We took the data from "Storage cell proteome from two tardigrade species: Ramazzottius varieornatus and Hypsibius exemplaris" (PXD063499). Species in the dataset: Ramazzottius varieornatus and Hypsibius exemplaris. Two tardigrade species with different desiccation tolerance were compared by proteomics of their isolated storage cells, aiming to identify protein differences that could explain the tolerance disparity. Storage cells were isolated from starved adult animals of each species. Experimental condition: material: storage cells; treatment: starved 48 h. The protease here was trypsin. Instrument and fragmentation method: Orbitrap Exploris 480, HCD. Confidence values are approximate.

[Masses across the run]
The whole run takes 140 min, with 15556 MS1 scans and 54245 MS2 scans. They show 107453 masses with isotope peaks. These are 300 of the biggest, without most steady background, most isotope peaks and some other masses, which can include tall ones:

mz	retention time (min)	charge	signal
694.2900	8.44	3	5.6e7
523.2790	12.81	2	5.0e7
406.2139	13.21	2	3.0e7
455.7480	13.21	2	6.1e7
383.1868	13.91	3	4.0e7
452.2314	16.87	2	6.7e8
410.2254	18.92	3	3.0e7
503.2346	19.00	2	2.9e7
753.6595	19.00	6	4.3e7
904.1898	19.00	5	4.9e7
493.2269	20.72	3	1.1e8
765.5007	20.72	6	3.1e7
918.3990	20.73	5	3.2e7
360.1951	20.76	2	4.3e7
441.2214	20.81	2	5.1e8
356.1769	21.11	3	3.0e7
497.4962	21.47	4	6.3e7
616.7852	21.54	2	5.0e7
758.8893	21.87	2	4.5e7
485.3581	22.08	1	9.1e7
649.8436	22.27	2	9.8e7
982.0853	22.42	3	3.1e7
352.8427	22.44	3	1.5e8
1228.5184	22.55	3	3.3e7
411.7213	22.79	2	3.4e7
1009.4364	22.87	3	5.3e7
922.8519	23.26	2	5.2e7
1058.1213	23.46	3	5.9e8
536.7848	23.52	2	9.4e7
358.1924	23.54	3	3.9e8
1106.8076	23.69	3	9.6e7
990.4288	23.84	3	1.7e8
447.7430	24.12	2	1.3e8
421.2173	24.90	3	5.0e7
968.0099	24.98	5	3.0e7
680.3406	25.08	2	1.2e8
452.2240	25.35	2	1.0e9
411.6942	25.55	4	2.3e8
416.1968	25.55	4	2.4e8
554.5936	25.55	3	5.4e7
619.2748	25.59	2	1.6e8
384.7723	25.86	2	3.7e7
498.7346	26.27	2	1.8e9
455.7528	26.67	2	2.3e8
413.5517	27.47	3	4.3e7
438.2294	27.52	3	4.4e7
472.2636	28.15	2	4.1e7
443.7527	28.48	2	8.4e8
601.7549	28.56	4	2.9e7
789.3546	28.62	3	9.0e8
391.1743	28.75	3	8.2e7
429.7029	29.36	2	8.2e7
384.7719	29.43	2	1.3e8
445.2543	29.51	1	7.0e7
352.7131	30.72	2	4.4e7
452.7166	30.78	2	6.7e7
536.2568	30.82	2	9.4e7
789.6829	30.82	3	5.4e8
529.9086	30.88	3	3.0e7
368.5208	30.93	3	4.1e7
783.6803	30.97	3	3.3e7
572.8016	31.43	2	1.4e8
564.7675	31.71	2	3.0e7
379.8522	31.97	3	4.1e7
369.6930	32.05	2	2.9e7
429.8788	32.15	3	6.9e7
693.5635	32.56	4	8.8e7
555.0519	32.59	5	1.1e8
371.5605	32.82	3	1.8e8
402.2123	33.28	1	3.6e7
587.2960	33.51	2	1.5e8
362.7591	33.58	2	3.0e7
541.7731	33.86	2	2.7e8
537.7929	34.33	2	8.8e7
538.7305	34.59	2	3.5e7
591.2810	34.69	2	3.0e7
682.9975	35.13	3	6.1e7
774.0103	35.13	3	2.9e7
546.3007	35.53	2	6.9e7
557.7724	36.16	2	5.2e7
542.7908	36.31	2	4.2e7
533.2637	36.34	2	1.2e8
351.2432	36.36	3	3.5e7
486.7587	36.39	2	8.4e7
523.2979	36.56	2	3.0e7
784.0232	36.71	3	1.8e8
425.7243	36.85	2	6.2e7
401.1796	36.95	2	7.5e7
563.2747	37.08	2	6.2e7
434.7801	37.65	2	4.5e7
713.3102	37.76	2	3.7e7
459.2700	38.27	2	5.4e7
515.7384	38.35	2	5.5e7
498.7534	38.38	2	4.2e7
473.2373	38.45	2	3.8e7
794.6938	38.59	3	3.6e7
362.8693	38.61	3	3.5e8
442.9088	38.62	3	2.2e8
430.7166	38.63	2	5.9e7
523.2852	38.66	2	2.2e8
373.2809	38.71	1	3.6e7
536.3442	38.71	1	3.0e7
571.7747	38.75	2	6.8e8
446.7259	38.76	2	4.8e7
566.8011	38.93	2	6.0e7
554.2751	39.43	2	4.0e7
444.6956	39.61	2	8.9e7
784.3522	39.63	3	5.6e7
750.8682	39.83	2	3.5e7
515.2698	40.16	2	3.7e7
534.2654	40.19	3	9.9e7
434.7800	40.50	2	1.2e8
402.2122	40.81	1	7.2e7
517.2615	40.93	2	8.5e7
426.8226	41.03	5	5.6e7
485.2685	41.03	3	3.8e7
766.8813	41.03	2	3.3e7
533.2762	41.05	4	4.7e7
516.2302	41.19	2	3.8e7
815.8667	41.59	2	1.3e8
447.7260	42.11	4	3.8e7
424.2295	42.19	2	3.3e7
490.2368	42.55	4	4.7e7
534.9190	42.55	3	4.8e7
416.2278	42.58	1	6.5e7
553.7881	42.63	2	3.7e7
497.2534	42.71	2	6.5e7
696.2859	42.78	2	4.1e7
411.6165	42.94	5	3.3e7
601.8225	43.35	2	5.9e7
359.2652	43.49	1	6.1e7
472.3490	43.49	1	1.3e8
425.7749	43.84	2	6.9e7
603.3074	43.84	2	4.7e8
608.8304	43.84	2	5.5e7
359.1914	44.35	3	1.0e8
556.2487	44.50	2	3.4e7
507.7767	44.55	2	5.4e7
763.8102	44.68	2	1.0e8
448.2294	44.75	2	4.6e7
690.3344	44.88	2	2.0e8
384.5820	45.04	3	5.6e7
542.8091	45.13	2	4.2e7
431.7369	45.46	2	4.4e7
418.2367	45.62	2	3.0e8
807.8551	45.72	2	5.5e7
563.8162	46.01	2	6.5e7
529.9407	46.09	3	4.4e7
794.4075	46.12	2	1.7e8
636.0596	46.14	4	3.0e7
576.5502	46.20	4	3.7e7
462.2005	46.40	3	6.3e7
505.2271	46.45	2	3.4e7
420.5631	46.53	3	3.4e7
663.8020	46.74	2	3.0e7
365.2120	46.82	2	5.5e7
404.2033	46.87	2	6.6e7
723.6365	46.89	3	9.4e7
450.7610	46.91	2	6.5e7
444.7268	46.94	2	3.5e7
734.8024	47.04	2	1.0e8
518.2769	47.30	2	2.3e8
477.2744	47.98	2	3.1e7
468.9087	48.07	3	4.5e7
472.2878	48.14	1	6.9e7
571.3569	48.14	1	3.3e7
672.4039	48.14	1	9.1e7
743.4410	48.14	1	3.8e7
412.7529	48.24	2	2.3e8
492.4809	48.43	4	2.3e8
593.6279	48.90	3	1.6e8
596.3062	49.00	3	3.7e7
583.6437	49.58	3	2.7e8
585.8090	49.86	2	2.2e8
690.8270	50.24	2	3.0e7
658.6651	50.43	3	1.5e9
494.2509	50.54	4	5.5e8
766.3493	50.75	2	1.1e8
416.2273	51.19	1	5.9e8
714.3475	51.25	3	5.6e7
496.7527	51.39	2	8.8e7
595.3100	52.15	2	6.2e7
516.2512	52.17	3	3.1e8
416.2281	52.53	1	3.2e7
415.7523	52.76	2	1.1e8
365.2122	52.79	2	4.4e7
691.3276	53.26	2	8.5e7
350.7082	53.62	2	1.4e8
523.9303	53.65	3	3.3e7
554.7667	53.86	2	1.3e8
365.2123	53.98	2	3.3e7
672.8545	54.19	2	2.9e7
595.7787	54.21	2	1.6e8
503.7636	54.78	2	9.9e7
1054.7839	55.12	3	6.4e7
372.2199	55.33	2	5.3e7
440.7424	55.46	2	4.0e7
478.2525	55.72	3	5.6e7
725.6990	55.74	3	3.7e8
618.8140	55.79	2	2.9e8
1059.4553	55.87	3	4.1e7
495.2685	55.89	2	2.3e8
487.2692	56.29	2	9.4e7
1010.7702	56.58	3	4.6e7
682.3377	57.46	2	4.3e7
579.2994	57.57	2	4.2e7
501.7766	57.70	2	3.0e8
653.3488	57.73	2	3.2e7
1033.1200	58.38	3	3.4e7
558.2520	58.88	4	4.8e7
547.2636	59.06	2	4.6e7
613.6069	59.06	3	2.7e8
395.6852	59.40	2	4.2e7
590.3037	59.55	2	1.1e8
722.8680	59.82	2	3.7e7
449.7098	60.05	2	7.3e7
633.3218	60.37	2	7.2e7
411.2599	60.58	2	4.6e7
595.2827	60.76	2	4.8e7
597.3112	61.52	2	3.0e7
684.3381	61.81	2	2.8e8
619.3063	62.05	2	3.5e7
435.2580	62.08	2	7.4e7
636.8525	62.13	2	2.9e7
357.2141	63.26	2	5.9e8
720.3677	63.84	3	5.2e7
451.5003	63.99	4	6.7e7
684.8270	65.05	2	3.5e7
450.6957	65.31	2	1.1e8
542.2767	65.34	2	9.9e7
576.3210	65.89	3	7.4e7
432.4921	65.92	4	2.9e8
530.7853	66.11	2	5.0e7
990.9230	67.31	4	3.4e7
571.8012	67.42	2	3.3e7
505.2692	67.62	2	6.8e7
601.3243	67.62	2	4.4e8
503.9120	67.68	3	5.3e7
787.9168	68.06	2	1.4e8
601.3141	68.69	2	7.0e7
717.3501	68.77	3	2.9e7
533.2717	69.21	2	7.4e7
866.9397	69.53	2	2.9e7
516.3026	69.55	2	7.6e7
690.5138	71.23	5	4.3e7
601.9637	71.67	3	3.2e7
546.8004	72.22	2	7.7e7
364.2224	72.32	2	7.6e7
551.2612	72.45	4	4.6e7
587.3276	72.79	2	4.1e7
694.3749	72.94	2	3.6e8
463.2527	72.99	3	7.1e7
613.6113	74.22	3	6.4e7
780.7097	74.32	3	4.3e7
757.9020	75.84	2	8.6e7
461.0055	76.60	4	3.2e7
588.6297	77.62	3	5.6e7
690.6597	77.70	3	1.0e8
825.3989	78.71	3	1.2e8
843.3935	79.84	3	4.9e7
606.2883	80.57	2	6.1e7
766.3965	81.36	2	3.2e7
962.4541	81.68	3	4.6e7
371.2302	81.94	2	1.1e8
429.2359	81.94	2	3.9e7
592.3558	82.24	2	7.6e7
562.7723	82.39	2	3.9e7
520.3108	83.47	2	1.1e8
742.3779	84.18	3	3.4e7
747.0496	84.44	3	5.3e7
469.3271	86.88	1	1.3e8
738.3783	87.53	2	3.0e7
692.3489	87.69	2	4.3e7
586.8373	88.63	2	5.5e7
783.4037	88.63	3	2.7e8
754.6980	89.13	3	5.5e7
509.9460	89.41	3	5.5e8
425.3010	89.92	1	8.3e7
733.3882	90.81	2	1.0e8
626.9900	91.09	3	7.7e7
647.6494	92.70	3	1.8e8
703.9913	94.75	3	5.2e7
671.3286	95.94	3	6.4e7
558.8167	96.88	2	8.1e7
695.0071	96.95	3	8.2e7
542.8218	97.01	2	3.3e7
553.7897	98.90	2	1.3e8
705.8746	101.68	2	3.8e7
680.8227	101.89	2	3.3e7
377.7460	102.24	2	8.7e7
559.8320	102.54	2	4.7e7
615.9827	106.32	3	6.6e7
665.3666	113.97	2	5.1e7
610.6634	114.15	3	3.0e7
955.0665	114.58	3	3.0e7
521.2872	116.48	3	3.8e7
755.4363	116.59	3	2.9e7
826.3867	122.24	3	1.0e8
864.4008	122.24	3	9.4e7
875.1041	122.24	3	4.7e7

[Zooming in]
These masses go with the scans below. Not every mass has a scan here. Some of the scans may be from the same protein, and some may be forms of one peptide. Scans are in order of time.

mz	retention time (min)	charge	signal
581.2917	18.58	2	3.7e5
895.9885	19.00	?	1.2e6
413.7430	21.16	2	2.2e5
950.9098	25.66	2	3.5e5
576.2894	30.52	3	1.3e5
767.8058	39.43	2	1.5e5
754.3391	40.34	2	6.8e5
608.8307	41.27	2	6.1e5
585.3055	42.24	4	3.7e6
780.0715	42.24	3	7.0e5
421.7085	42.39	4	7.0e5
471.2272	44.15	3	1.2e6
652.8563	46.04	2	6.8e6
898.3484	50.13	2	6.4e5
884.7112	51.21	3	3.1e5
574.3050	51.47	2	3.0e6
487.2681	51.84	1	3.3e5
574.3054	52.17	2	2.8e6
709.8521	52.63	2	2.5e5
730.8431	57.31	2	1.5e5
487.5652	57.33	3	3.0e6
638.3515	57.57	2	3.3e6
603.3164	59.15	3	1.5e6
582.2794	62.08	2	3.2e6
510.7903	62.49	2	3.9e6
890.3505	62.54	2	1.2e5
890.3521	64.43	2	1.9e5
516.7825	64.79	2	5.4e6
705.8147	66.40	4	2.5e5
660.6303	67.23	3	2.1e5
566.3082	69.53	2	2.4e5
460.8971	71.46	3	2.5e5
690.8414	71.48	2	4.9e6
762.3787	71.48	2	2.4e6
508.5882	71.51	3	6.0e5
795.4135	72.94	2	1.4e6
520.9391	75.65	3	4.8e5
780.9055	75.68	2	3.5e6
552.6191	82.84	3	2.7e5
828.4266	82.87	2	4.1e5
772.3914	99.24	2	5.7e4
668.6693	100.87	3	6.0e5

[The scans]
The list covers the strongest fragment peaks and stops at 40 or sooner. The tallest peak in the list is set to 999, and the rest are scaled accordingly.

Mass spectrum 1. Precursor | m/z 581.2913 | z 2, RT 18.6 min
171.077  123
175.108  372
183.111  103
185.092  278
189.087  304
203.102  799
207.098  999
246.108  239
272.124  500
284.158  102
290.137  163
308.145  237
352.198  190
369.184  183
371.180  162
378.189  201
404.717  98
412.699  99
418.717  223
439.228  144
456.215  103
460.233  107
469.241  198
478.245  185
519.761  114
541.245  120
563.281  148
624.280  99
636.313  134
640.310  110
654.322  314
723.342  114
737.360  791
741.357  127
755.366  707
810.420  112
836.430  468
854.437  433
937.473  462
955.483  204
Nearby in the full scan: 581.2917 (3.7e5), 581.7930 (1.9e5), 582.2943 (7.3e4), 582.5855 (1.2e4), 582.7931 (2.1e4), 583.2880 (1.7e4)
Top candidate: ITHSSQTVTTS - 0.99
Fragment matches:
175.11	internal TT-CO
185.09	internal TT-H2O
189.09	y2-H2O
203.10	internal TT
207.10	y2
290.14	y3-H2O
308.15	y3
352.20	b3
369.18	b7-H2O 2+
378.19	b7 2+
418.72	b8-H2O 2+
439.23	b4
469.24	b9-H2O 2+
478.25	b9 2+
519.76	b10-H2O 2+
636.31	y6
654.32	b6
723.34	y7
737.36	b7-H2O
755.37	b7
836.43	b8-H2O
854.44	b8
937.47	b9-H2O
955.48	b9

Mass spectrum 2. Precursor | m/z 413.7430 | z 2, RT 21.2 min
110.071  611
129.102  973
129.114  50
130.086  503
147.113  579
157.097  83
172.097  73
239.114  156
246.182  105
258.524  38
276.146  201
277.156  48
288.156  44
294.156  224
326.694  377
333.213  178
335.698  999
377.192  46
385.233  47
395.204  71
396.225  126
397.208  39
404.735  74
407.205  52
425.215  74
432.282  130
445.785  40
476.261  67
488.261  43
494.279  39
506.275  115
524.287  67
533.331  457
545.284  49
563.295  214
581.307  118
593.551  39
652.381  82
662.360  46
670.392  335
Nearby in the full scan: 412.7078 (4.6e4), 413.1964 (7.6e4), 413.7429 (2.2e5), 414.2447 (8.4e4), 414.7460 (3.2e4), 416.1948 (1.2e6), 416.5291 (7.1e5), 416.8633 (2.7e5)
Top candidate: GVHTVSVK - 0.99
Fragment matches:
110.07	imm. H
129.10	a2
130.09	y1-NH3
147.11	y1
157.10	b2
239.11	internal HT
246.18	y2
276.15	b3-H2O
288.16	internal TVS
294.16	b3
326.69	y6-H2O 2+
333.21	y3
335.70	y6 2+
377.19	b4-H2O
385.23	y7 2+
395.20	b4
404.74	precursor-H2O 2+
425.22	internal HTVS
432.28	y4
476.26	b5-H2O
533.33	y5
563.30	b6-H2O
581.31	b6
652.38	y6-H2O
662.36	b7-H2O
670.39	y6

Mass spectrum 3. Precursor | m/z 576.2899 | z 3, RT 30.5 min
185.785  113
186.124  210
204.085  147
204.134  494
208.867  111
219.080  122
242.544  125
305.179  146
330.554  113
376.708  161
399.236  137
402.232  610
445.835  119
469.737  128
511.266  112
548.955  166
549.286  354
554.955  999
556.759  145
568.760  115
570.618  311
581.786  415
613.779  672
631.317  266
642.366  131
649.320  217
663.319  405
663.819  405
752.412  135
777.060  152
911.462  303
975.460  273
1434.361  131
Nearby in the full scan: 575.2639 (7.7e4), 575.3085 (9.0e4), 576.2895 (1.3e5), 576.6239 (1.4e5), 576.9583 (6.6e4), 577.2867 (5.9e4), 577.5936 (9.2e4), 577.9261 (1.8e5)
Top candidate: RIEVGSM[Oxidation]ADHNVPTGK - 0.99
Fragment matches:
186.12	y2-H2O
204.13	y2
219.08	internal M[Oxidation]A
305.18	y3
376.71	y7 2+
399.24	b3
402.23	y4
469.74	y9 2+
554.96	precursor-CH4SO 3+
556.76	b10 2+
570.62	precursor-NH3 3+
613.78	b11 2+
642.37	b6
663.32	b12 2+
663.82	b12 2+ isotope
752.41	y7
911.46	b9-CH4SO
975.46	b9

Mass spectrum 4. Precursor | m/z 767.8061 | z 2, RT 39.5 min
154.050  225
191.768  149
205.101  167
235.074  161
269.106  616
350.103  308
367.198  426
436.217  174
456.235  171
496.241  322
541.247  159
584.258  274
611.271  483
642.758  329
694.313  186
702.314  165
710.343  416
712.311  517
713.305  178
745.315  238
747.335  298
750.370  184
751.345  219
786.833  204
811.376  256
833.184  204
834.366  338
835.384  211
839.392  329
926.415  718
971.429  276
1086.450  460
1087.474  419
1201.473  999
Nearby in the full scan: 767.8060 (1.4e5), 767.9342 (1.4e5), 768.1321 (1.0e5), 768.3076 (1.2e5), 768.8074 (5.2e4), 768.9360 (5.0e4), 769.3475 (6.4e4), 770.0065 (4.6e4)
Top candidate: VSM[Oxidation]DC[Carbamidomethyl]SEVDEGYK - 0.99
Fragment matches:
350.10	internal SM[Oxidation]D
367.20	y3
496.24	y4
611.27	y5
710.34	y6
839.39	y7
926.42	y8
1086.45	y9
1201.47	y10

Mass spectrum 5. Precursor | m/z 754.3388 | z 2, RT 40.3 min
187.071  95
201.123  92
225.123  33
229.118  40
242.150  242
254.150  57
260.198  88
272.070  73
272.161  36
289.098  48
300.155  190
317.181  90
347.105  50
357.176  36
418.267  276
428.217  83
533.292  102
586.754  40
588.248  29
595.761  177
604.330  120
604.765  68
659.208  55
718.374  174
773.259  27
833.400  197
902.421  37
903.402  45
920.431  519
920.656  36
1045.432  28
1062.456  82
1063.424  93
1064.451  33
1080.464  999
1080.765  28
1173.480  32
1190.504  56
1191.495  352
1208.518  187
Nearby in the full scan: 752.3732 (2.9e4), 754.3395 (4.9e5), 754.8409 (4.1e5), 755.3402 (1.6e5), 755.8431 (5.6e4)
Top candidate: ADIQC[Carbamidomethyl]SDNADGTLK - 0.99
Fragment matches:
187.07	b2
201.12	internal DI-CO
229.12	internal DI
242.15	internal IQ
260.20	y2
272.16	a3
289.10	internal QC[Carbamidomethyl]
300.16	b3
357.18	internal DIQ
418.27	y4
428.22	b4
533.29	y5
588.25	b5
595.76	y11-H2O 2+
604.33	y6
604.77	y11 2+
718.37	y7
833.40	y8
902.42	y9-H2O
903.40	y9-NH3
920.43	y9
1062.46	y10-H2O
1063.42	y10-NH3
1080.46	y10
1190.50	y11-H2O
1191.50	y11-NH3
1208.52	y11

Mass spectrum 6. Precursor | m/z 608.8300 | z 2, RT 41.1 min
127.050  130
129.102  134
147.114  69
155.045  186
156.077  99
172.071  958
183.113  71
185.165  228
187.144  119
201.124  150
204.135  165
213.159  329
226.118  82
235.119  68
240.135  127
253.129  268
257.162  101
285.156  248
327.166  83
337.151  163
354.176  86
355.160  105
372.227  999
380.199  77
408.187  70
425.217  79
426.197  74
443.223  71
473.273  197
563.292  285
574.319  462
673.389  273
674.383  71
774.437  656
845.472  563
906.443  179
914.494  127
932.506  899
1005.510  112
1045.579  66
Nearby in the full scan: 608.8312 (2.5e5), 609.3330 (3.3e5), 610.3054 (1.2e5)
Top candidate: GNLSATVTTPAGK - 0.99
Fragment matches:
129.10	y1-H2O
147.11	y1
155.05	b2-NH3
172.07	b2
183.11	internal LS-H2O
201.12	internal LS
204.14	y2
226.12	internal PAG
257.16	a3
285.16	b3
327.17	internal TPAG
354.18	b4-H2O
355.16	b4-NH3
372.23	y4
425.22	b5-H2O
426.20	b5-NH3
443.22	b5
473.27	y5
574.32	y6
673.39	y7
774.44	y8
845.47	y9
914.49	y10-H2O
932.51	y10
1045.58	y11

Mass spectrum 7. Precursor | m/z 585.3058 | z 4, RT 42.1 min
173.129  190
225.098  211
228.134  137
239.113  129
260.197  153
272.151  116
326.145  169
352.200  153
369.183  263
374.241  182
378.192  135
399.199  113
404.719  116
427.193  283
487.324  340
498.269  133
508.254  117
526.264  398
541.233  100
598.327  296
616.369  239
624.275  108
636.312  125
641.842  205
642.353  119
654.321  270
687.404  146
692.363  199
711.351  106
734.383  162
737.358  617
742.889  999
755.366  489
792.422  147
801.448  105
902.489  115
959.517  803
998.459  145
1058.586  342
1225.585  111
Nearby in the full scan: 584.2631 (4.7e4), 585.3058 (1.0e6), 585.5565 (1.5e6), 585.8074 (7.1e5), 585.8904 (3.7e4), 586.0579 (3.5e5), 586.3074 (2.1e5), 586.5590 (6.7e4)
Against scan 1, the neutral mass is about 1176.63 Da heavier. Recurring here: scan 1's b3, b6, b7 and b7 2+.
Top candidate: ITHSSQTVTTSHVGTNAELNIK - 0.99
Fragment matches:
225.10	internal HS
228.13	internal LN
239.11	internal TH
260.20	y2
326.15	internal THS
352.20	b3
369.18	b7-H2O 2+
374.24	y3
378.19	b7 2+
427.19	internal TTSH
487.32	y4
498.27	a5
508.25	b5-H2O
526.26	b5
598.33	y11 2+
616.37	y5
636.31	b6-H2O
641.84	y12 2+
654.32	b6
687.40	y6
692.36	y13 2+
734.38	y14-NH3 2+
737.36	b7-H2O
742.89	y14 2+
755.37	b7
792.42	y15 2+
801.45	y7
902.49	y8
959.52	y9
1058.59	y10

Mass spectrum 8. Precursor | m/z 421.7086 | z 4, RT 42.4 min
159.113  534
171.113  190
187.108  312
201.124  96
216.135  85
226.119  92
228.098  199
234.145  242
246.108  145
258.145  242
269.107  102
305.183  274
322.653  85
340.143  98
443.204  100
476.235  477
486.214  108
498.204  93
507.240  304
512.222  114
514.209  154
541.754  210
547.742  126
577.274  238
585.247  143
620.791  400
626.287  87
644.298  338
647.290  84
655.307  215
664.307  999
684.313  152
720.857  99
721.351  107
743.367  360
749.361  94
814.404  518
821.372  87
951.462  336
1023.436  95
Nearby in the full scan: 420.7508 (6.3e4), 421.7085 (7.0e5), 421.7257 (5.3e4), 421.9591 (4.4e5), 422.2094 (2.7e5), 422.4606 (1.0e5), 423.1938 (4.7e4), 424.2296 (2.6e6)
Top candidate: VSGLSSAMHAVHSDASK - 0.99
Fragment matches:
159.11	a2
171.11	internal GL
187.11	b2
201.12	internal LS
216.14	a3
226.12	b3-H2O
228.10	internal SSA-H2O
234.15	y2
246.11	internal SSA
258.15	internal SGL
269.11	internal MH
305.18	y3
322.65	y6 2+
340.14	internal AMH
443.20	y13 3+
476.24	y9 2+
507.24	y5
541.75	y10 2+
577.27	y11 2+
620.79	y12 2+
626.29	y6-H2O
644.30	y6
655.31	y13-H2O 2+
664.31	y13 2+
743.37	y7
749.36	y15 2+
814.40	y8
951.46	y9

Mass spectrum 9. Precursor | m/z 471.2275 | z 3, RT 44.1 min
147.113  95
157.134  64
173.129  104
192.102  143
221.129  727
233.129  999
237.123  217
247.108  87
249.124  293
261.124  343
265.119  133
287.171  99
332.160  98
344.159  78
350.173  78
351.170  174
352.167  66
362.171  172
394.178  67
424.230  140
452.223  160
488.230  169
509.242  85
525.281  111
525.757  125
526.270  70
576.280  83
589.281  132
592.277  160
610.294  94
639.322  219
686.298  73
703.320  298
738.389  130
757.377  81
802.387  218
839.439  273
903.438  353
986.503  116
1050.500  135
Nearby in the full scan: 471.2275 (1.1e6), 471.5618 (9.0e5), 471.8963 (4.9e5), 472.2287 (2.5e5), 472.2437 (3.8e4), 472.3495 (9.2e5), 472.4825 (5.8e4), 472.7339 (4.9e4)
Top candidate: PYTFTVNTHGM[Oxidation]K - 0.99
Fragment matches:
147.11	y1
221.13	internal TF-CO
233.13	a2
237.12	internal YT-CO
247.11	internal YT-H2O
249.12	internal TF
261.12	b2
265.12	internal YT
287.17	y3-CH4SO
332.16	internal TFT-H2O
344.16	b3-H2O
350.17	internal TFT
351.17	y3
352.17	y6 2+
362.17	b3
424.23	y4-CH4SO
452.22	y8 2+
488.23	y4
509.24	b4
525.28	y5-CH4SO
525.76	y9 2+
576.28	y10 2+
589.28	y5
592.28	b5-H2O
610.29	b5
639.32	y6-CH4SO
686.30	y6-NH3
703.32	y6
738.39	y7-CH4SO
802.39	y7
839.44	y8-CH4SO
903.44	y8
986.50	y9-CH4SO
1050.50	y9

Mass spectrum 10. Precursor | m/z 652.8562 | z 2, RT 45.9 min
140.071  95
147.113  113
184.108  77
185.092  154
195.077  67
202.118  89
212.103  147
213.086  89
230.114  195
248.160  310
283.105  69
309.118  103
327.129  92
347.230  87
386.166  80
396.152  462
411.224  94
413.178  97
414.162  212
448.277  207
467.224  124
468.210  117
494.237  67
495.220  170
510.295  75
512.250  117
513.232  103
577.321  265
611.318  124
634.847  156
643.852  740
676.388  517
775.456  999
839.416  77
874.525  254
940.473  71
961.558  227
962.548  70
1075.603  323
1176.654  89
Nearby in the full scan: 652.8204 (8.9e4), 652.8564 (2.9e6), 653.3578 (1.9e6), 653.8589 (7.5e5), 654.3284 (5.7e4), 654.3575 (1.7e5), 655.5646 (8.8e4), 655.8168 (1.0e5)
Top candidate: QTNSVVVETVTK - 0.99
Fragment matches:
147.11	y1
202.12	a2
212.10	b2-H2O
213.09	b2-NH3
230.11	b2
248.16	y2
327.13	b3-NH3
347.23	y3
413.18	b4-H2O
414.16	b4-NH3
448.28	y4
512.25	b5-H2O
513.23	b5-NH3
577.32	y5
611.32	b6-H2O
643.85	precursor-H2O 2+
676.39	y6
775.46	y7
874.53	y8
940.47	b9-H2O
961.56	y9
1075.60	y10
1176.65	y11

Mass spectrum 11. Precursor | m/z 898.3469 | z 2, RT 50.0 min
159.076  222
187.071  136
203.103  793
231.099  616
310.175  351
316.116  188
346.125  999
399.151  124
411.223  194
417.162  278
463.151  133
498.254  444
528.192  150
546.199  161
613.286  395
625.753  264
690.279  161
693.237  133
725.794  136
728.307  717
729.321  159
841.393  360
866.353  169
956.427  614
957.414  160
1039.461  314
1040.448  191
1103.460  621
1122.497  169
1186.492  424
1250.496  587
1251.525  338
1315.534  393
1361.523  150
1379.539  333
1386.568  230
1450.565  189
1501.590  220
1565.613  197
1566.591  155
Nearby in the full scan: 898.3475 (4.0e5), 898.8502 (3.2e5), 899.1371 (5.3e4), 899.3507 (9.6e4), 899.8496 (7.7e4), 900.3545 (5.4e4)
Top candidate: TEDAEM[Oxidation]M[Oxidation]DLDDSTYK - 0.99
Fragment matches:
159.08	internal DA-CO
187.07	internal DA
203.10	a2
231.10	b2
310.18	y2
316.12	internal EDA
346.13	b3
399.15	b4-H2O
411.22	y3
417.16	b4
463.15	internal DAEM[Oxidation]
498.25	y4
528.19	b5-H2O
546.20	b5
613.29	y5
625.75	y10 2+
690.28	y11 2+
693.24	b6
725.79	y12 2+
728.31	y6
841.39	y7
866.35	precursor-CH4SO 2+
956.43	y8
1039.46	y9-CH4SO
1103.46	y9
1186.49	y10-CH4SO
1250.50	y10
1315.53	y11-CH4SO
1361.52	y11-H2O
1379.54	y11
1386.57	y12-CH4SO
1450.57	y12
1565.61	y13

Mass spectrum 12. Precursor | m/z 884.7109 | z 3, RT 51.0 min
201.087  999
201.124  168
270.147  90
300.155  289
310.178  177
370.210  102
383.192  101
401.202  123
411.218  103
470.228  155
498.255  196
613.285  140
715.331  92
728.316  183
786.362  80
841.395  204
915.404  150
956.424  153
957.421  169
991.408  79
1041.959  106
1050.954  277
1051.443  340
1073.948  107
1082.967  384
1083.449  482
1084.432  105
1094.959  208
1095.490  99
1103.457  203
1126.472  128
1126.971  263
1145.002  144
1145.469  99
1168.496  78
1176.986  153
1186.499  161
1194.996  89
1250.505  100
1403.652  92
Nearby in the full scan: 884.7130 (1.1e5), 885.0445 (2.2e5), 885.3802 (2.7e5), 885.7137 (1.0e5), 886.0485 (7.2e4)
Relative to scan 11, the neutral mass is about 856.43 Da heavier. The peaks in common include that scan's y3, y4, y5, y6, y7, y8, y9 and y10.
Top candidate: AEVTSPSGKTEDAEM[Oxidation]M[Oxidation]DLDDSTYK - 0.99
Fragment matches:
201.09	b2
201.12	internal VT
300.16	b3
310.18	y2
370.21	internal PSGK
383.19	b4-H2O
401.20	b4
411.22	y3
470.23	b5-H2O
498.26	y4
613.29	y5
728.32	y6
841.40	y7
956.42	y8
957.42	y8 isotope
1050.95	y19-CH4SO 2+
1073.95	y19-H2O 2+
1082.97	y19 2+
1103.46	y9
1126.47	y20 2+
1126.97	y20 2+ isotope
1168.50	y21-NH3 2+
1176.99	y21 2+
1186.50	y10-CH4SO
1250.51	y10

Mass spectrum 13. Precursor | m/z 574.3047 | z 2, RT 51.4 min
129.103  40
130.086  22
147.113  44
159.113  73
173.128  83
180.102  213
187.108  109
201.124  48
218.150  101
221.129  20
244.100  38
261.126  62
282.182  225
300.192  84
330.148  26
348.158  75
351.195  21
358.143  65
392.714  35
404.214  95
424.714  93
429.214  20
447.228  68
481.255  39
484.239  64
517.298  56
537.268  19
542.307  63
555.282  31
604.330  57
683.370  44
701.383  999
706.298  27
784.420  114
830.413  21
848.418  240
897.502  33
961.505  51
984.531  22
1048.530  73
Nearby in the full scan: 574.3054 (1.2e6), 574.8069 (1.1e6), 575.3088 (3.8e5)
Top candidate: VSIM[Oxidation]PSIGEAK - 0.99
Fragment matches:
129.10	y1-H2O
130.09	y1-NH3
147.11	y1
159.11	a2
187.11	b2
201.12	y2-NH3
218.15	y2
261.13	internal IM[Oxidation]
282.18	b3-H2O
300.19	b3
330.15	internal SIM[Oxidation]-H2O
348.16	internal SIM[Oxidation]
351.20	y7 2+
392.71	y8-CH4SO 2+
404.21	y4
424.71	y8 2+
429.21	b4-H2O
447.23	b4
481.26	y9 2+
484.24	internal PSIGE
517.30	y5
542.31	precursor-CH4SO 2+
555.28	internal PSIGEA
604.33	y6
683.37	y7-H2O
701.38	y7
784.42	y8-CH4SO
830.41	y8-H2O
848.42	y8
897.50	y9-CH4SO
961.51	y9
984.53	y10-CH4SO
1048.53	y10

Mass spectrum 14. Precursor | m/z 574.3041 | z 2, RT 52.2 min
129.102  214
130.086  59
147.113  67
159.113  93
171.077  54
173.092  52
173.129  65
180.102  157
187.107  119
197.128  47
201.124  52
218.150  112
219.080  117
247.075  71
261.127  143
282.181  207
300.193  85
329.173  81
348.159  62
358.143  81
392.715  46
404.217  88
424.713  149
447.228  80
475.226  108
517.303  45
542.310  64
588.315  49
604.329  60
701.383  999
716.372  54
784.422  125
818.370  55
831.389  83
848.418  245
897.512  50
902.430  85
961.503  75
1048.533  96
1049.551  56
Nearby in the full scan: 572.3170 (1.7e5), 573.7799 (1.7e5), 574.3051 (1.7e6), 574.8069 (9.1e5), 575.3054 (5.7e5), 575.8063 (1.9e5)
The same precursor as scan 13. Recurring here: that scan's y4, y5, y6, y7, y8, y8 2+, y9 and y10.
Top candidate: VSIM[Oxidation]PSIGEAK - 0.99
Fragment matches:
129.10	y1-H2O
130.09	y1-NH3
147.11	y1
159.11	a2
187.11	b2
201.12	y2-NH3
218.15	y2
261.13	internal IM[Oxidation]
282.18	b3-H2O
300.19	b3
348.16	internal SIM[Oxidation]
392.72	y8-CH4SO 2+
404.22	y4
424.71	y8 2+
447.23	b4
517.30	y5
604.33	y6
701.38	y7
784.42	y8-CH4SO
831.39	y8-NH3
848.42	y8
961.50	y9
1048.53	y10

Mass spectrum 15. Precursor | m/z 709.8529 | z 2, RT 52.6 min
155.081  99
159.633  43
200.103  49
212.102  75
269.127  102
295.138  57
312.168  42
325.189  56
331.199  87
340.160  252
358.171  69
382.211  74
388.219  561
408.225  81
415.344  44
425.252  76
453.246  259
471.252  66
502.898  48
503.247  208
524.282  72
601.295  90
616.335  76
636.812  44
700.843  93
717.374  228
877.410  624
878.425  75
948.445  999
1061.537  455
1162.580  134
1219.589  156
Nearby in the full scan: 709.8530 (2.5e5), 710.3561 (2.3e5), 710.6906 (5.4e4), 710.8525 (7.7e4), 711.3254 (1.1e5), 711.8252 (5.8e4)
Top candidate: AGAGTLAC[Carbamidomethyl]TIDGPSK - 0.99
Fragment matches:
155.08	internal GP
200.10	b3
331.20	y3
340.16	b5-H2O
358.17	b5
388.22	y4
453.25	b6-H2O
471.25	b6
503.25	y5
524.28	b7-H2O
601.30	y12-H2O 2+
616.34	y6
636.81	y13-H2O 2+
700.84	precursor-H2O 2+
717.37	y7
877.41	y8
948.45	y9
1061.54	y10
1162.58	y11
1219.59	y12

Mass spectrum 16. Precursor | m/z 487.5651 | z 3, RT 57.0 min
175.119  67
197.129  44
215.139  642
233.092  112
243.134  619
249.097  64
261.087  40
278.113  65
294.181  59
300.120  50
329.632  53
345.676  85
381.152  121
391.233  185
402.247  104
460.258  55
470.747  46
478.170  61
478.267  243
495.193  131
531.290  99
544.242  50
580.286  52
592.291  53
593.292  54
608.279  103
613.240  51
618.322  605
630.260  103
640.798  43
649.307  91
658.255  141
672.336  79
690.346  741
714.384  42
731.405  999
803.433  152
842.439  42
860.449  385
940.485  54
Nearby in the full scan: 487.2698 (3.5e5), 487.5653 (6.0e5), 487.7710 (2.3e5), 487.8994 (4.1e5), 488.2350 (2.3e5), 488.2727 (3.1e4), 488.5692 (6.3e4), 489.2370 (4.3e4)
Top candidate: YNDQHIPDSPFK - 0.99
Fragment matches:
261.09	b2-NH3
278.11	b2
294.18	y2
300.12	internal PDS
329.63	b5 2+
345.68	y6 2+
381.15	internal DQH
391.23	y3
460.26	y4-H2O
470.75	y8 2+
478.27	y4
495.19	internal NDQH
544.24	internal PDSPF
592.29	y10 2+
593.29	y5
630.26	a5
640.80	y11-NH3 2+
649.31	y11 2+
658.26	b5
672.34	y6-H2O
690.35	y6
803.43	y7
940.49	y8

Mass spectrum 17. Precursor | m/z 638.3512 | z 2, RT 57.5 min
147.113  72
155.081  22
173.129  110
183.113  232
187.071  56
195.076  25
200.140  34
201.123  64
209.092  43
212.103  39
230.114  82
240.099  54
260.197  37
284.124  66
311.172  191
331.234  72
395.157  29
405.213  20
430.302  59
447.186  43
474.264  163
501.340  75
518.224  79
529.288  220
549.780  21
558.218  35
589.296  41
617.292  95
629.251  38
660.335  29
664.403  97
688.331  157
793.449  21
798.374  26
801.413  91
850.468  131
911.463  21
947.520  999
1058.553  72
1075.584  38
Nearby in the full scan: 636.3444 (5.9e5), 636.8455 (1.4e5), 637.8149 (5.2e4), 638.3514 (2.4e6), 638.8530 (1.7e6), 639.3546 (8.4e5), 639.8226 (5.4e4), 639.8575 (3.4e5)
Top candidate: VTQPGEYAVAIK - 0.99
Fragment matches:
147.11	y1
155.08	internal PG
173.13	a2
183.11	b2-H2O
187.07	internal GE
201.12	b2
212.10	internal TQ-H2O
230.11	internal TQ
260.20	y2
284.12	internal PGE
311.17	b3-H2O
331.23	y3
405.21	internal YAVA
430.30	y4
447.19	internal PGEY
474.26	y9 2+
501.34	y5
518.22	internal PGEYA
529.29	y10-H2O 2+
617.29	internal PGEYAV
664.40	y6
793.45	y7
850.47	y8
947.52	y9
1058.55	y10-NH3
1075.58	y10

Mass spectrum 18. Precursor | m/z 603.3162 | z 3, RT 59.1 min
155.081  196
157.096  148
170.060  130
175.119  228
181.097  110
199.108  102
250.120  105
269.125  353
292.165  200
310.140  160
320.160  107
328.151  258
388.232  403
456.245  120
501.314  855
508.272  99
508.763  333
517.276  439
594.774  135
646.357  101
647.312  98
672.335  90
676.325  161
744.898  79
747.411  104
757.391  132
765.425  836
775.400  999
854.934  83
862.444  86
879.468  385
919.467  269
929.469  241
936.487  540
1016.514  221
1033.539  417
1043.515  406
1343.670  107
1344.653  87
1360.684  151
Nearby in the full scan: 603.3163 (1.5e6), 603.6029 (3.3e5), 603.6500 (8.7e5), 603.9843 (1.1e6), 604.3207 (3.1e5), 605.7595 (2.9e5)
Top candidate: VGYKPTEPGNYTLNVR - 0.99
Fragment matches:
155.08	internal PG
157.10	b2
175.12	y1
181.10	internal PT-H2O
199.11	internal PT
269.13	internal PGN
292.17	a3
310.14	internal PTE-H2O
320.16	b3
328.15	internal PTE
388.23	y3
456.25	internal KPTE
501.31	y4
508.27	y9-H2O 2+
508.76	y9-NH3 2+
517.28	y9 2+
646.36	b6
672.34	y12-NH3 2+
744.90	y13 2+
747.41	y6-H2O
757.39	b7-H2O
765.43	y6
775.40	b7
854.93	y15 2+
862.44	y7-NH3
879.47	y7
919.47	y8-NH3
929.47	b9
936.49	y8
1016.51	y9-NH3
1033.54	y9
1043.52	b10
1343.67	y12-NH3
1360.68	y12

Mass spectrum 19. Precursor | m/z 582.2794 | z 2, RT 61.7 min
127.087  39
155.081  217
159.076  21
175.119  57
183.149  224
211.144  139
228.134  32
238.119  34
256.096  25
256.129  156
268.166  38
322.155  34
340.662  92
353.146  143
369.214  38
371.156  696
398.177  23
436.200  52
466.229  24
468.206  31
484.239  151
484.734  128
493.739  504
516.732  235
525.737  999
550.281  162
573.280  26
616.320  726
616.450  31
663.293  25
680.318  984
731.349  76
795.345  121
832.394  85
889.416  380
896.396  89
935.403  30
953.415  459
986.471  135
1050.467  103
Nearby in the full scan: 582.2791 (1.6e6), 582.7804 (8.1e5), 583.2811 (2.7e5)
Top candidate: LPGTDPFNM[Oxidation]R - 0.99
Fragment matches:
127.09	internal PG-CO
155.08	internal PG
159.08	internal GT
175.12	y1
183.15	a2
211.14	b2
238.12	internal PGT-H2O
256.13	internal PGT
268.17	b3
322.16	y2
340.66	y5 2+
369.21	b4
371.16	internal PGTD
398.18	y6 2+
436.20	y3
466.23	b5-H2O
468.21	y8-H2O 2+
484.24	b5
493.74	y9-CH4SO 2+
516.73	y9-H2O 2+
525.74	y9 2+
550.28	precursor-CH4SO 2+
573.28	precursor-H2O 2+
616.32	y5-CH4SO
663.29	y5-NH3
680.32	y5
731.35	y6-CH4SO
795.35	y6
832.39	y7-CH4SO
889.42	y8-CH4SO
896.40	y7
935.40	y8-H2O
953.42	y8
986.47	y9-CH4SO
1050.47	y9

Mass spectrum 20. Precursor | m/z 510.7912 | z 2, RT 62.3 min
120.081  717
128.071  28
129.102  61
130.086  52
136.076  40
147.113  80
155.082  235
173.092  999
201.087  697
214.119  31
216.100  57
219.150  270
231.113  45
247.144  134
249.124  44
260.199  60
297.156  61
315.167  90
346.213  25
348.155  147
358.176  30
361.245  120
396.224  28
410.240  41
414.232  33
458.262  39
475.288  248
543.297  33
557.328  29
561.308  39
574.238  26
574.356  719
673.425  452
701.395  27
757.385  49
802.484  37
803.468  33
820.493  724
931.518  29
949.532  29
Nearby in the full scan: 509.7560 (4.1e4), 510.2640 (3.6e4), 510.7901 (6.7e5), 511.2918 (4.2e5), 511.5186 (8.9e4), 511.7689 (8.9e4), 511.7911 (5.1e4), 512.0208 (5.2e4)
Top candidate: AEFVVNTLK - 0.99
Fragment matches:
120.08	imm. F
129.10	y1-H2O
130.09	y1-NH3
147.11	y1
173.09	a2
201.09	b2
214.12	internal VN
216.10	internal NT
219.15	internal FV-CO
247.14	internal FV
260.20	y2
297.16	internal VNT-H2O
315.17	internal VNT
346.21	internal FVV
348.16	b3
361.25	y3
414.23	internal VVNT
458.26	y4-NH3
475.29	y4
557.33	y5-NH3
574.36	y5
673.43	y6
802.48	y7-H2O
803.47	y7-NH3
820.49	y7
931.52	y8-H2O
949.53	y8

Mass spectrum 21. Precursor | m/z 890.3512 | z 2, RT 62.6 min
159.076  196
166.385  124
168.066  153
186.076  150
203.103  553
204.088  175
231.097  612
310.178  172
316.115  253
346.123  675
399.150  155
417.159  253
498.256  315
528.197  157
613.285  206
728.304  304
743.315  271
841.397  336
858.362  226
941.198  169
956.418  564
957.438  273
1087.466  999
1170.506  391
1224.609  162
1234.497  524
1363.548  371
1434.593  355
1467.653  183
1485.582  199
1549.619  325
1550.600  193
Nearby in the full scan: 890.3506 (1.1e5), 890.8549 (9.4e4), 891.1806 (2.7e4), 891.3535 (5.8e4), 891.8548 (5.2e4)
Against scan 11, this peptide measures about 15.99 Da lighter. Recurring here: scan 11's b3, b4, y2, y4, y5, y6, y7 and y8. Shifted by that mass: that scan's y9 to 1087.47, y10 to 1234.50, y11 to 1363.55, y12 to 1434.59, y13 to 1549.62.
Top candidate: TEDAEM[Oxidation]MDLDDSTYK - 0.90 or TEDAEMM[Oxidation]DLDDSTYK - 0.10
Same sequence; the site is what is uncertain.
Fragment matches, taking the likeliest candidate:
203.10	a2
231.10	b2
310.18	y2
316.12	internal EDA
346.12	b3
399.15	b4-H2O
417.16	b4
498.26	y4
528.20	b5-H2O
613.29	y5
728.30	y6
841.40	y7
956.42	y8
1087.47	y9
1170.51	y10-CH4SO
1234.50	y10
1363.55	y11
1434.59	y12
1549.62	y13

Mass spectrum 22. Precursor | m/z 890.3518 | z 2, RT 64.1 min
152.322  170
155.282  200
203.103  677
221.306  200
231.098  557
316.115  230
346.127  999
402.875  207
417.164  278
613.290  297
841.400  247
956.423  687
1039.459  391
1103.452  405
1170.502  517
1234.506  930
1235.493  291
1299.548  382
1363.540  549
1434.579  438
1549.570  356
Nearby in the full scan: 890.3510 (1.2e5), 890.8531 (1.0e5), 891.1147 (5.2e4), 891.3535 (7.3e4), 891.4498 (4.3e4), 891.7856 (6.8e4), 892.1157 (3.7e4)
Same precursor as scan 21, but 2 min later. A modification may sit on another residue here, which would move the fragments between the two sites. Shared peaks include that scan's b3, b4, y5, y7, y8, y10, y11 and y12.
Top candidate: TEDAEMM[Oxidation]DLDDSTYK - 0.98
Fragment matches:
203.10	a2
231.10	b2
316.12	internal EDA
346.13	b3
417.16	b4
613.29	y5
841.40	y7
956.42	y8
1039.46	y9-CH4SO
1103.45	y9
1170.50	y10-CH4SO
1234.51	y10
1299.55	y11-CH4SO
1363.54	y11
1434.58	y12

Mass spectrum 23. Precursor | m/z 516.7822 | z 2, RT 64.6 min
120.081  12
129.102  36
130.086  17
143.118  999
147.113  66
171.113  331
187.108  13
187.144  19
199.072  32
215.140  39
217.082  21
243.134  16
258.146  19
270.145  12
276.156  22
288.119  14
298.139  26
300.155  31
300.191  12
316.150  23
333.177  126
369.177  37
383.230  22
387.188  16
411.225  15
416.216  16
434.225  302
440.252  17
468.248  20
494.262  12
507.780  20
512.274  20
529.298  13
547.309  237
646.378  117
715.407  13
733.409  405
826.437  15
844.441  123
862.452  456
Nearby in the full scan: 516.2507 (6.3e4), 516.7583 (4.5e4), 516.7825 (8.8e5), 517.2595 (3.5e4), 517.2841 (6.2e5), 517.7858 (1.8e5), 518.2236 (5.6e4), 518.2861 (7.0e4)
Top candidate: GLESVITGEK - 0.99
Fragment matches:
129.10	y1-H2O
130.09	y1-NH3
143.12	a2
147.11	y1
171.11	b2
187.11	internal SV
187.14	internal IT-CO
199.07	internal ES-H2O
215.14	internal IT
217.08	internal ES
243.13	internal LE
258.15	y2-H2O
276.16	y2
288.12	internal TGE
300.16	b3
300.19	internal SVI
316.15	y3-NH3
333.18	y3
369.18	b4-H2O
387.19	b4
416.22	y4-H2O
434.23	y4
468.25	b5-H2O
507.78	precursor-H2O 2+
529.30	y5-H2O
547.31	y5
646.38	y6
733.41	y7
844.44	y8-H2O
862.45	y8

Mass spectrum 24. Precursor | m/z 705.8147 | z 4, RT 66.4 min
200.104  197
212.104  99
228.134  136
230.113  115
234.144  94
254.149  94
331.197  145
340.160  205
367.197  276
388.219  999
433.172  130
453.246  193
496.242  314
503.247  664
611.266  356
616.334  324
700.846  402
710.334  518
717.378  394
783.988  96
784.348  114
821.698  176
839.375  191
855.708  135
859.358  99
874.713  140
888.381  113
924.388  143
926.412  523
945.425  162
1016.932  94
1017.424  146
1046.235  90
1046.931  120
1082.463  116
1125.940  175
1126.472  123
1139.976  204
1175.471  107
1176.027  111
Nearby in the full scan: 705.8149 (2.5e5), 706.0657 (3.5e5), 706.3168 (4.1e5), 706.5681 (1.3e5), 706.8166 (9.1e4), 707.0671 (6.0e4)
Against scan 4, this peptide measures about 1285.63 Da heavier. Recurring here: scan 4's y3, y4, y5, y6, y7 and y8.
Top candidate: AGAGTLACTIDGPSKVSM[Oxidation]DCSEVDEGYK - 0.90
Fragment matches:
200.10	b3
212.10	internal AGT-H2O
230.11	internal AGT
340.16	b5-H2O
367.20	y3
433.17	internal CTID
453.25	b6-H2O
496.24	y4
611.27	y5
710.33	y6
783.99	y22 3+
821.70	y23 3+
839.38	y7
926.41	y8
1139.98	y21 2+

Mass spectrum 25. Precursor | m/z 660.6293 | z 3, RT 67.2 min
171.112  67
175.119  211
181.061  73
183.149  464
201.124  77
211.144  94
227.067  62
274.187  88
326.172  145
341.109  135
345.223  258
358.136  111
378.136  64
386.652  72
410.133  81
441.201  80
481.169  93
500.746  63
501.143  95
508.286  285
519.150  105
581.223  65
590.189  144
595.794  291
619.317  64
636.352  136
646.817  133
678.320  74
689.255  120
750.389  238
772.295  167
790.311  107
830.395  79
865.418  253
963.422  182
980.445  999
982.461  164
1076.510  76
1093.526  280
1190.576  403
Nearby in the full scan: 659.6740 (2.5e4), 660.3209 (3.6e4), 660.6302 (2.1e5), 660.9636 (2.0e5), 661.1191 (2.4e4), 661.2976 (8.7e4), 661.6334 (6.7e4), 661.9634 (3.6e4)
Top candidate: EDNC[Carbamidomethyl]AVTPIDDNQYAVR - 0.99
Fragment matches:
171.11	internal AV
175.12	y1
183.15	internal PI-CO
201.12	internal VT
211.14	internal PI
227.07	b2-H2O
274.19	y2
326.17	internal PID
341.11	b3-H2O
345.22	y3
358.14	internal DNQ
441.20	internal PIDD
501.14	b4-H2O
508.29	y4
519.15	b4
590.19	b5
595.79	y10 2+
619.32	y5-NH3
636.35	y5
689.26	b6
750.39	y6
772.30	b7-H2O
790.31	b7
865.42	y7
963.42	y8-NH3
980.45	y8
1076.51	y9-NH3
1093.53	y9
1190.58	y10

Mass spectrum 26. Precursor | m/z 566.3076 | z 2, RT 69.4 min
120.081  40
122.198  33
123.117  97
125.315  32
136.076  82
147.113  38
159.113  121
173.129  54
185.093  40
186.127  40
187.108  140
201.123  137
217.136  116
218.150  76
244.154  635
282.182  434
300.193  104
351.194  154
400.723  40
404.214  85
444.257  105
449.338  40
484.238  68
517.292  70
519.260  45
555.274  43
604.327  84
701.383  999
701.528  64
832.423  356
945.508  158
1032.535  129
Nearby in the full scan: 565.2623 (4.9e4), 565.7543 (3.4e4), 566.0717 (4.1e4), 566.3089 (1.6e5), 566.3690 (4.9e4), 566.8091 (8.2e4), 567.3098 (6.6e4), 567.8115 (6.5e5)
Against scan 14, the neutral mass is about 15.99 Da lighter. Recurring here: that scan's b2, b3, y1, y2, y4, y6 and y7. Moved by the same mass: scan 14's y8 to 832.42, y9 to 945.51, y10 to 1032.54.
Top candidate: VSIMPSIGEAK - 0.99
Fragment matches:
147.11	y1
159.11	a2
185.09	internal PS
187.11	b2
201.12	y2-NH3
218.15	y2
282.18	b3-H2O
300.19	b3
351.19	y7 2+
404.21	y4
484.24	internal PSIGE
555.27	internal PSIGEA
604.33	y6
701.38	y7
832.42	y8
945.51	y9
1032.54	y10

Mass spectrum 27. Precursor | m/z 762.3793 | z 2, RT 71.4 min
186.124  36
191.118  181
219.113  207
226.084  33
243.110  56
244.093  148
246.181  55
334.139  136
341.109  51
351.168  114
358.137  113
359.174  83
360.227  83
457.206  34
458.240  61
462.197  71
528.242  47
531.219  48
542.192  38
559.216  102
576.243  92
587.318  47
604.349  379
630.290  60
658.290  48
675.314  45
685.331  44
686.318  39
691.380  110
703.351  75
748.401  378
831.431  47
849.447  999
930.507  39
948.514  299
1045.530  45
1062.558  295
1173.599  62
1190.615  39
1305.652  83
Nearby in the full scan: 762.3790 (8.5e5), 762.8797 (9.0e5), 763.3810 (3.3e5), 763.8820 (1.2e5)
Top candidate: FADQNVTGSPFNVK - 0.99
Fragment matches:
191.12	a2
219.11	b2
243.11	internal QN
244.09	internal DQ
246.18	y2
334.14	b3
358.14	internal DQN
359.17	internal PFN
360.23	y3
457.21	internal DQNV
458.24	internal PFNV
462.20	b4
559.22	b5-NH3
576.24	b5
587.32	y5-NH3
604.35	y5
658.29	b6-NH3
675.31	b6
691.38	y6
748.40	y7
831.43	y8-H2O
849.45	y8
930.51	y9-H2O
948.51	y9
1045.53	y10-NH3
1062.56	y10
1173.60	y11-NH3
1190.62	y11
1305.65	y12

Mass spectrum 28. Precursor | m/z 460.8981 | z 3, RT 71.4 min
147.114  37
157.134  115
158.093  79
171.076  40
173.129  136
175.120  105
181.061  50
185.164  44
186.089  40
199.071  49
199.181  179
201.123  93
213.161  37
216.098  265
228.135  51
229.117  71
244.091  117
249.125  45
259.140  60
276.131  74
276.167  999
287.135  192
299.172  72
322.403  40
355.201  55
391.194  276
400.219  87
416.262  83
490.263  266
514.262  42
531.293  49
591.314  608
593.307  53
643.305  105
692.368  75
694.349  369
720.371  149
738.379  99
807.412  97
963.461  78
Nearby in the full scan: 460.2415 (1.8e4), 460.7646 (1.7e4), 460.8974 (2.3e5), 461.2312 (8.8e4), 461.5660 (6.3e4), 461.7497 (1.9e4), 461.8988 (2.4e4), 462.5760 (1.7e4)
Top candidate: TNALNEFTVDTR - 0.99
Fragment matches:
158.09	y1-NH3
173.13	internal TV-CO
175.12	y1
186.09	internal NA
199.07	b2-NH3
201.12	internal TV
216.10	b2
228.14	internal LN
244.09	internal NE
249.13	internal FT
259.14	a3
276.17	y2
287.14	b3
299.17	internal NAL
391.19	y3
400.22	b4
490.26	y4
514.26	b5
591.31	y5
643.31	b6
720.37	y6-H2O
738.38	y6
963.46	y8-H2O

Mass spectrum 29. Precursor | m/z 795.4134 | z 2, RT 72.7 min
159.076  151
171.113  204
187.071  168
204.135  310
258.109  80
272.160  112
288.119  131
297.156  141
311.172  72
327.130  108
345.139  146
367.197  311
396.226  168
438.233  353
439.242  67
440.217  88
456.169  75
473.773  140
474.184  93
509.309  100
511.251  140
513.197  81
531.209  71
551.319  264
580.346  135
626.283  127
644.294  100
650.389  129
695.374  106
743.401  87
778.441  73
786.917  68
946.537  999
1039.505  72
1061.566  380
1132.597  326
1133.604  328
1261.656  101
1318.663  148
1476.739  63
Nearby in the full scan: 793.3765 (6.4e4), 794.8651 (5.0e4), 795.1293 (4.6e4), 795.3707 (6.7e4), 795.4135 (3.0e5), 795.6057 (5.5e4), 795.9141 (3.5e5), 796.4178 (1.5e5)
Top candidate: IGTGEADPAQVIAYGK - 0.99
Fragment matches:
159.08	internal GT
171.11	b2
187.07	internal GE
204.14	y2
258.11	internal GEA
272.16	b3
288.12	internal TGE
297.16	internal PAQ
311.17	b4-H2O
345.14	internal GTGE
367.20	y3
396.23	internal PAQV
438.23	y4
440.22	b5-H2O
473.77	y9 2+
509.31	internal PAQVI
511.25	b6-H2O
551.32	y5
580.35	internal PAQVIA
626.28	b7-H2O
644.29	b7
650.39	y6
778.44	y7
946.54	y9
1039.51	b11
1061.57	y10
1132.60	y11
1133.60	y11 isotope
1261.66	y12
1318.66	y13
1476.74	y15

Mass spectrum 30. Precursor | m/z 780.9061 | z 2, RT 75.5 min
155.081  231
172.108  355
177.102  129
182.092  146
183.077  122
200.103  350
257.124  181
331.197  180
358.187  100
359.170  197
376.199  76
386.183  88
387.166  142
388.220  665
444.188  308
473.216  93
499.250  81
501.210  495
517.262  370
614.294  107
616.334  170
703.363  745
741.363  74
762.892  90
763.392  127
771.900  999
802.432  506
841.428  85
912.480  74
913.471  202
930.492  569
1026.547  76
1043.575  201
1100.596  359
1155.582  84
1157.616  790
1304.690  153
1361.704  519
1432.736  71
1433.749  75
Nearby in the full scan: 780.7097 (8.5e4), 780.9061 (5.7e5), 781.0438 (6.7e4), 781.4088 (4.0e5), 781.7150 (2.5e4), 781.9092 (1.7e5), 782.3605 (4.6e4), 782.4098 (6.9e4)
Top candidate: QAGFGGLQVSVEGPSK - 0.99
Fragment matches:
155.08	internal GP
172.11	a2
182.09	b2-H2O
183.08	b2-NH3
200.10	b2
257.12	b3
331.20	y3
386.18	b4-H2O
387.17	b4-NH3
388.22	y4
444.19	b5-NH3
499.25	y5-H2O
501.21	b6-NH3
517.26	y5
614.29	b7-NH3
616.33	y6
703.36	y7
741.36	b8-H2O
771.90	precursor-H2O 2+
802.43	y8
841.43	b9-NH3
912.48	y9-H2O
913.47	y9-NH3
930.49	y9
1026.55	b11-H2O
1043.58	y10
1100.60	y11
1155.58	b12-H2O
1157.62	y12
1304.69	y13
1361.70	y14
1432.74	y15
1433.75	y15 isotope

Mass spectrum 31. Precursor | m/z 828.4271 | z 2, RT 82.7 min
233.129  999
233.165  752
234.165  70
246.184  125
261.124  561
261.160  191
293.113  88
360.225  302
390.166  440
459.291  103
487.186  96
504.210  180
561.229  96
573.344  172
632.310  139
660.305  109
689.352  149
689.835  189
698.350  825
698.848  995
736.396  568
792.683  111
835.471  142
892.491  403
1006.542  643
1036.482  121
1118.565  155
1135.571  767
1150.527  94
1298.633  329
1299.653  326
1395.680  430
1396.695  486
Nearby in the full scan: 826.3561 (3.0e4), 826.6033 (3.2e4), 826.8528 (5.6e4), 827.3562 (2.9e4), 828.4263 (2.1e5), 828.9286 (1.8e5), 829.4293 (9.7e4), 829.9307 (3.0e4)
Top candidate: FLPYENGVYNVNVK - 0.99
Fragment matches:
233.13	internal PY-CO
233.17	a2
246.18	y2
261.12	internal PY
261.16	b2
293.11	internal YE
360.23	y3
390.17	internal PYE
459.29	y4
504.21	internal PYEN
561.23	internal PYENG
573.34	y5
632.31	b5-H2O
689.35	y12-H2O 2+
689.84	y12-NH3 2+
698.35	y12 2+
698.85	y12 2+ isotope
736.40	y6
835.47	y7
892.49	y8
1006.54	y9
1118.57	y10-NH3
1135.57	y10
1298.63	y11
1395.68	y12
1396.70	y12 isotope

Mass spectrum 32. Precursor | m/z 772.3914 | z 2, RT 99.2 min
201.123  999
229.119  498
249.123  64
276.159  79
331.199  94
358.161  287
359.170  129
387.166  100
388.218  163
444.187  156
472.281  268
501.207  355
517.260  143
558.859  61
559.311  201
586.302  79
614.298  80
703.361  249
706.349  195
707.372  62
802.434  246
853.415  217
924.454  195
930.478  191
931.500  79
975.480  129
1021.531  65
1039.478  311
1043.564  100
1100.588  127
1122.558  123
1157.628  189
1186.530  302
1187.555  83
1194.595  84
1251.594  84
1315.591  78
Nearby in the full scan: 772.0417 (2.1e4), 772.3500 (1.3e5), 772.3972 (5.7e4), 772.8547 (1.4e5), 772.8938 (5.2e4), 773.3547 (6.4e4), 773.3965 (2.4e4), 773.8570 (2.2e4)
Against scan 30, the neutral mass is about 17.03 Da lighter. Shared peaks include scan 30's y4, y5, y7, y8, y9, y10, y11 and y12.
Top candidate: [Gln->pyro-Glu]-QAGFGGLQVSVEGPSK - 0.99
Fragment matches:
331.20	y3
359.17	a4
387.17	b4
388.22	y4
444.19	b5
501.21	b6
517.26	y5
586.30	a7
614.30	b7
703.36	y7
802.43	y8
930.48	y9
1043.56	y10
1100.59	y11
1157.63	y12
Probably co-isolated: DLEFDAFM[Oxidation]SPVEK, 2+, precursor 772.35. Ions: b2 229.12, b3 358.16, y5 559.31, y7 853.42, y8 924.45, y9 1039.48, y11 1315.59

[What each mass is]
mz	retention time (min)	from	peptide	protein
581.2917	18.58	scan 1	ITHSSQTVTTS	Calponin-homology (CH) domain-containing protein (A0A1D1UVH0)
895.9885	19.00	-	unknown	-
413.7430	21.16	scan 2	GVHTVSVK	Calponin-homology (CH) domain-containing protein (A0A1D1UVH0)
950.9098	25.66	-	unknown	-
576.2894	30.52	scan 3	RIEVGSM[Oxidation]ADHNVPTGK	Calponin-homology (CH) domain-containing protein (A0A1D1UVH0)
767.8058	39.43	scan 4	VSM[Oxidation]DC[Carbamidomethyl]SEVDEGYK	Calponin-homology (CH) domain-containing protein (A0A1D1UVH0)
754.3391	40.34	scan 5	ADIQC[Carbamidomethyl]SDNADGTLK	Calponin-homology (CH) domain-containing protein (A0A1D1UVH0)
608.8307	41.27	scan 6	GNLSATVTTPAGK	Calponin-homology (CH) domain-containing protein (A0A1D1UVH0)
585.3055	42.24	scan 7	ITHSSQTVTTSHVGTNAELNIK	Calponin-homology (CH) domain-containing protein (A0A1D1UVH0)
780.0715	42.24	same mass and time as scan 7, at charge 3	ITHSSQTVTTSHVGTNAELNIK	Calponin-homology (CH) domain-containing protein (A0A1D1UVH0)
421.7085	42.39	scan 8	VSGLSSAMHAVHSDASK	Calponin-homology (CH) domain-containing protein (A0A1D1UVH0)
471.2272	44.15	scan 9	PYTFTVNTHGM[Oxidation]K	Calponin-homology (CH) domain-containing protein (A0A1D1UVH0)
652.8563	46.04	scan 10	QTNSVVVETVTK	Calponin-homology (CH) domain-containing protein (A0A1D1UVH0)
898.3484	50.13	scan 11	TEDAEM[Oxidation]M[Oxidation]DLDDSTYK	Calponin-homology (CH) domain-containing protein (A0A1D1UVH0)
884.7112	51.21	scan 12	AEVTSPSGKTEDAEM[Oxidation]M[Oxidation]DLDDSTYK	Calponin-homology (CH) domain-containing protein (A0A1D1UVH0)
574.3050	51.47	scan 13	VSIM[Oxidation]PSIGEAK	Calponin-homology (CH) domain-containing protein (A0A1D1UVH0)
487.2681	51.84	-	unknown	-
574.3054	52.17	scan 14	VSIM[Oxidation]PSIGEAK	Calponin-homology (CH) domain-containing protein (A0A1D1UVH0)
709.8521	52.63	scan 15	AGAGTLAC[Carbamidomethyl]TIDGPSK	Calponin-homology (CH) domain-containing protein (A0A1D1UVH0)
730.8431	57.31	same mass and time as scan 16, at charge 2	YNDQHIPDSPFK	Calponin-homology (CH) domain-containing protein (A0A1D1UVH0)
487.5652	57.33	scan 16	YNDQHIPDSPFK	Calponin-homology (CH) domain-containing protein (A0A1D1UVH0)
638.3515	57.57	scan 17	VTQPGEYAVAIK	Calponin-homology (CH) domain-containing protein (A0A1D1UVH0)
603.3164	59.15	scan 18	VGYKPTEPGNYTLNVR	Calponin-homology (CH) domain-containing protein (A0A1D1UVH0)
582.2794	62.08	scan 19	LPGTDPFNM[Oxidation]R	Calponin-homology (CH) domain-containing protein (A0A1D1UVH0)
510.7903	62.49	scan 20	AEFVVNTLK	Calponin-homology (CH) domain-containing protein (A0A1D1UVH0)
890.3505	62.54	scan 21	TEDAEM[Oxidation]MDLDDSTYK (site uncertain)	Calponin-homology (CH) domain-containing protein (A0A1D1UVH0)
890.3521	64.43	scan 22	TEDAEMM[Oxidation]DLDDSTYK	Calponin-homology (CH) domain-containing protein (A0A1D1UVH0)
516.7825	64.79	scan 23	GLESVITGEK	Calponin-homology (CH) domain-containing protein (A0A1D1UVH0)
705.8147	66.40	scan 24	AGAGTLACTIDGPSKVSM[Oxidation]DCSEVDEGYK	Calponin-homology (CH) domain-containing protein (A0A1D1UVH0)
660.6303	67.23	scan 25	EDNC[Carbamidomethyl]AVTPIDDNQYAVR	Calponin-homology (CH) domain-containing protein (A0A1D1UVH0)
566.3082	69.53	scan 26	VSIMPSIGEAK	Calponin-homology (CH) domain-containing protein (A0A1D1UVH0)
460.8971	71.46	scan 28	TNALNEFTVDTR	Calponin-homology (CH) domain-containing protein (A0A1D1UVH0)
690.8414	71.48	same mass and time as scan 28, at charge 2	TNALNEFTVDTR	Calponin-homology (CH) domain-containing protein (A0A1D1UVH0)
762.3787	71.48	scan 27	FADQNVTGSPFNVK	Calponin-homology (CH) domain-containing protein (A0A1D1UVH0)
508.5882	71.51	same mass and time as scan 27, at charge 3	FADQNVTGSPFNVK	Calponin-homology (CH) domain-containing protein (A0A1D1UVH0)
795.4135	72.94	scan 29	IGTGEADPAQVIAYGK	Calponin-homology (CH) domain-containing protein (A0A1D1UVH0)
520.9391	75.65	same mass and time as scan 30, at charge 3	QAGFGGLQVSVEGPSK	Calponin-homology (CH) domain-containing protein (A0A1D1UVH0)
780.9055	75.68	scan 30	QAGFGGLQVSVEGPSK	Calponin-homology (CH) domain-containing protein (A0A1D1UVH0)
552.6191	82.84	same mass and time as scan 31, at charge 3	FLPYENGVYNVNVK	Calponin-homology (CH) domain-containing protein (A0A1D1UVH0)
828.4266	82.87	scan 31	FLPYENGVYNVNVK	Calponin-homology (CH) domain-containing protein (A0A1D1UVH0)
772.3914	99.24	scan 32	[Gln->pyro-Glu]-QAGFGGLQVSVEGPSK	Calponin-homology (CH) domain-containing protein (A0A1D1UVH0)
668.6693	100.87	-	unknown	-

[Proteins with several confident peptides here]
- Scans 1, 2, 3, 4, 5, 6, 7, 8, 9, 10, 11, 12, 13, 14, 15, 16, 17, 18, 19, 20, 21, 22, 23, 24, 25, 26, 27, 28, 29, 30, 31 and 32: 27 peptides of Calponin-homology (CH) domain-containing protein (RvY_05566-1, A0A1D1UVH0). These scans cover residues 1681-1752, 1765-1820, 1829-1836, 1920-2026, 2041-2103, 2154-2165 and 2172-2188 of its 2276 residues.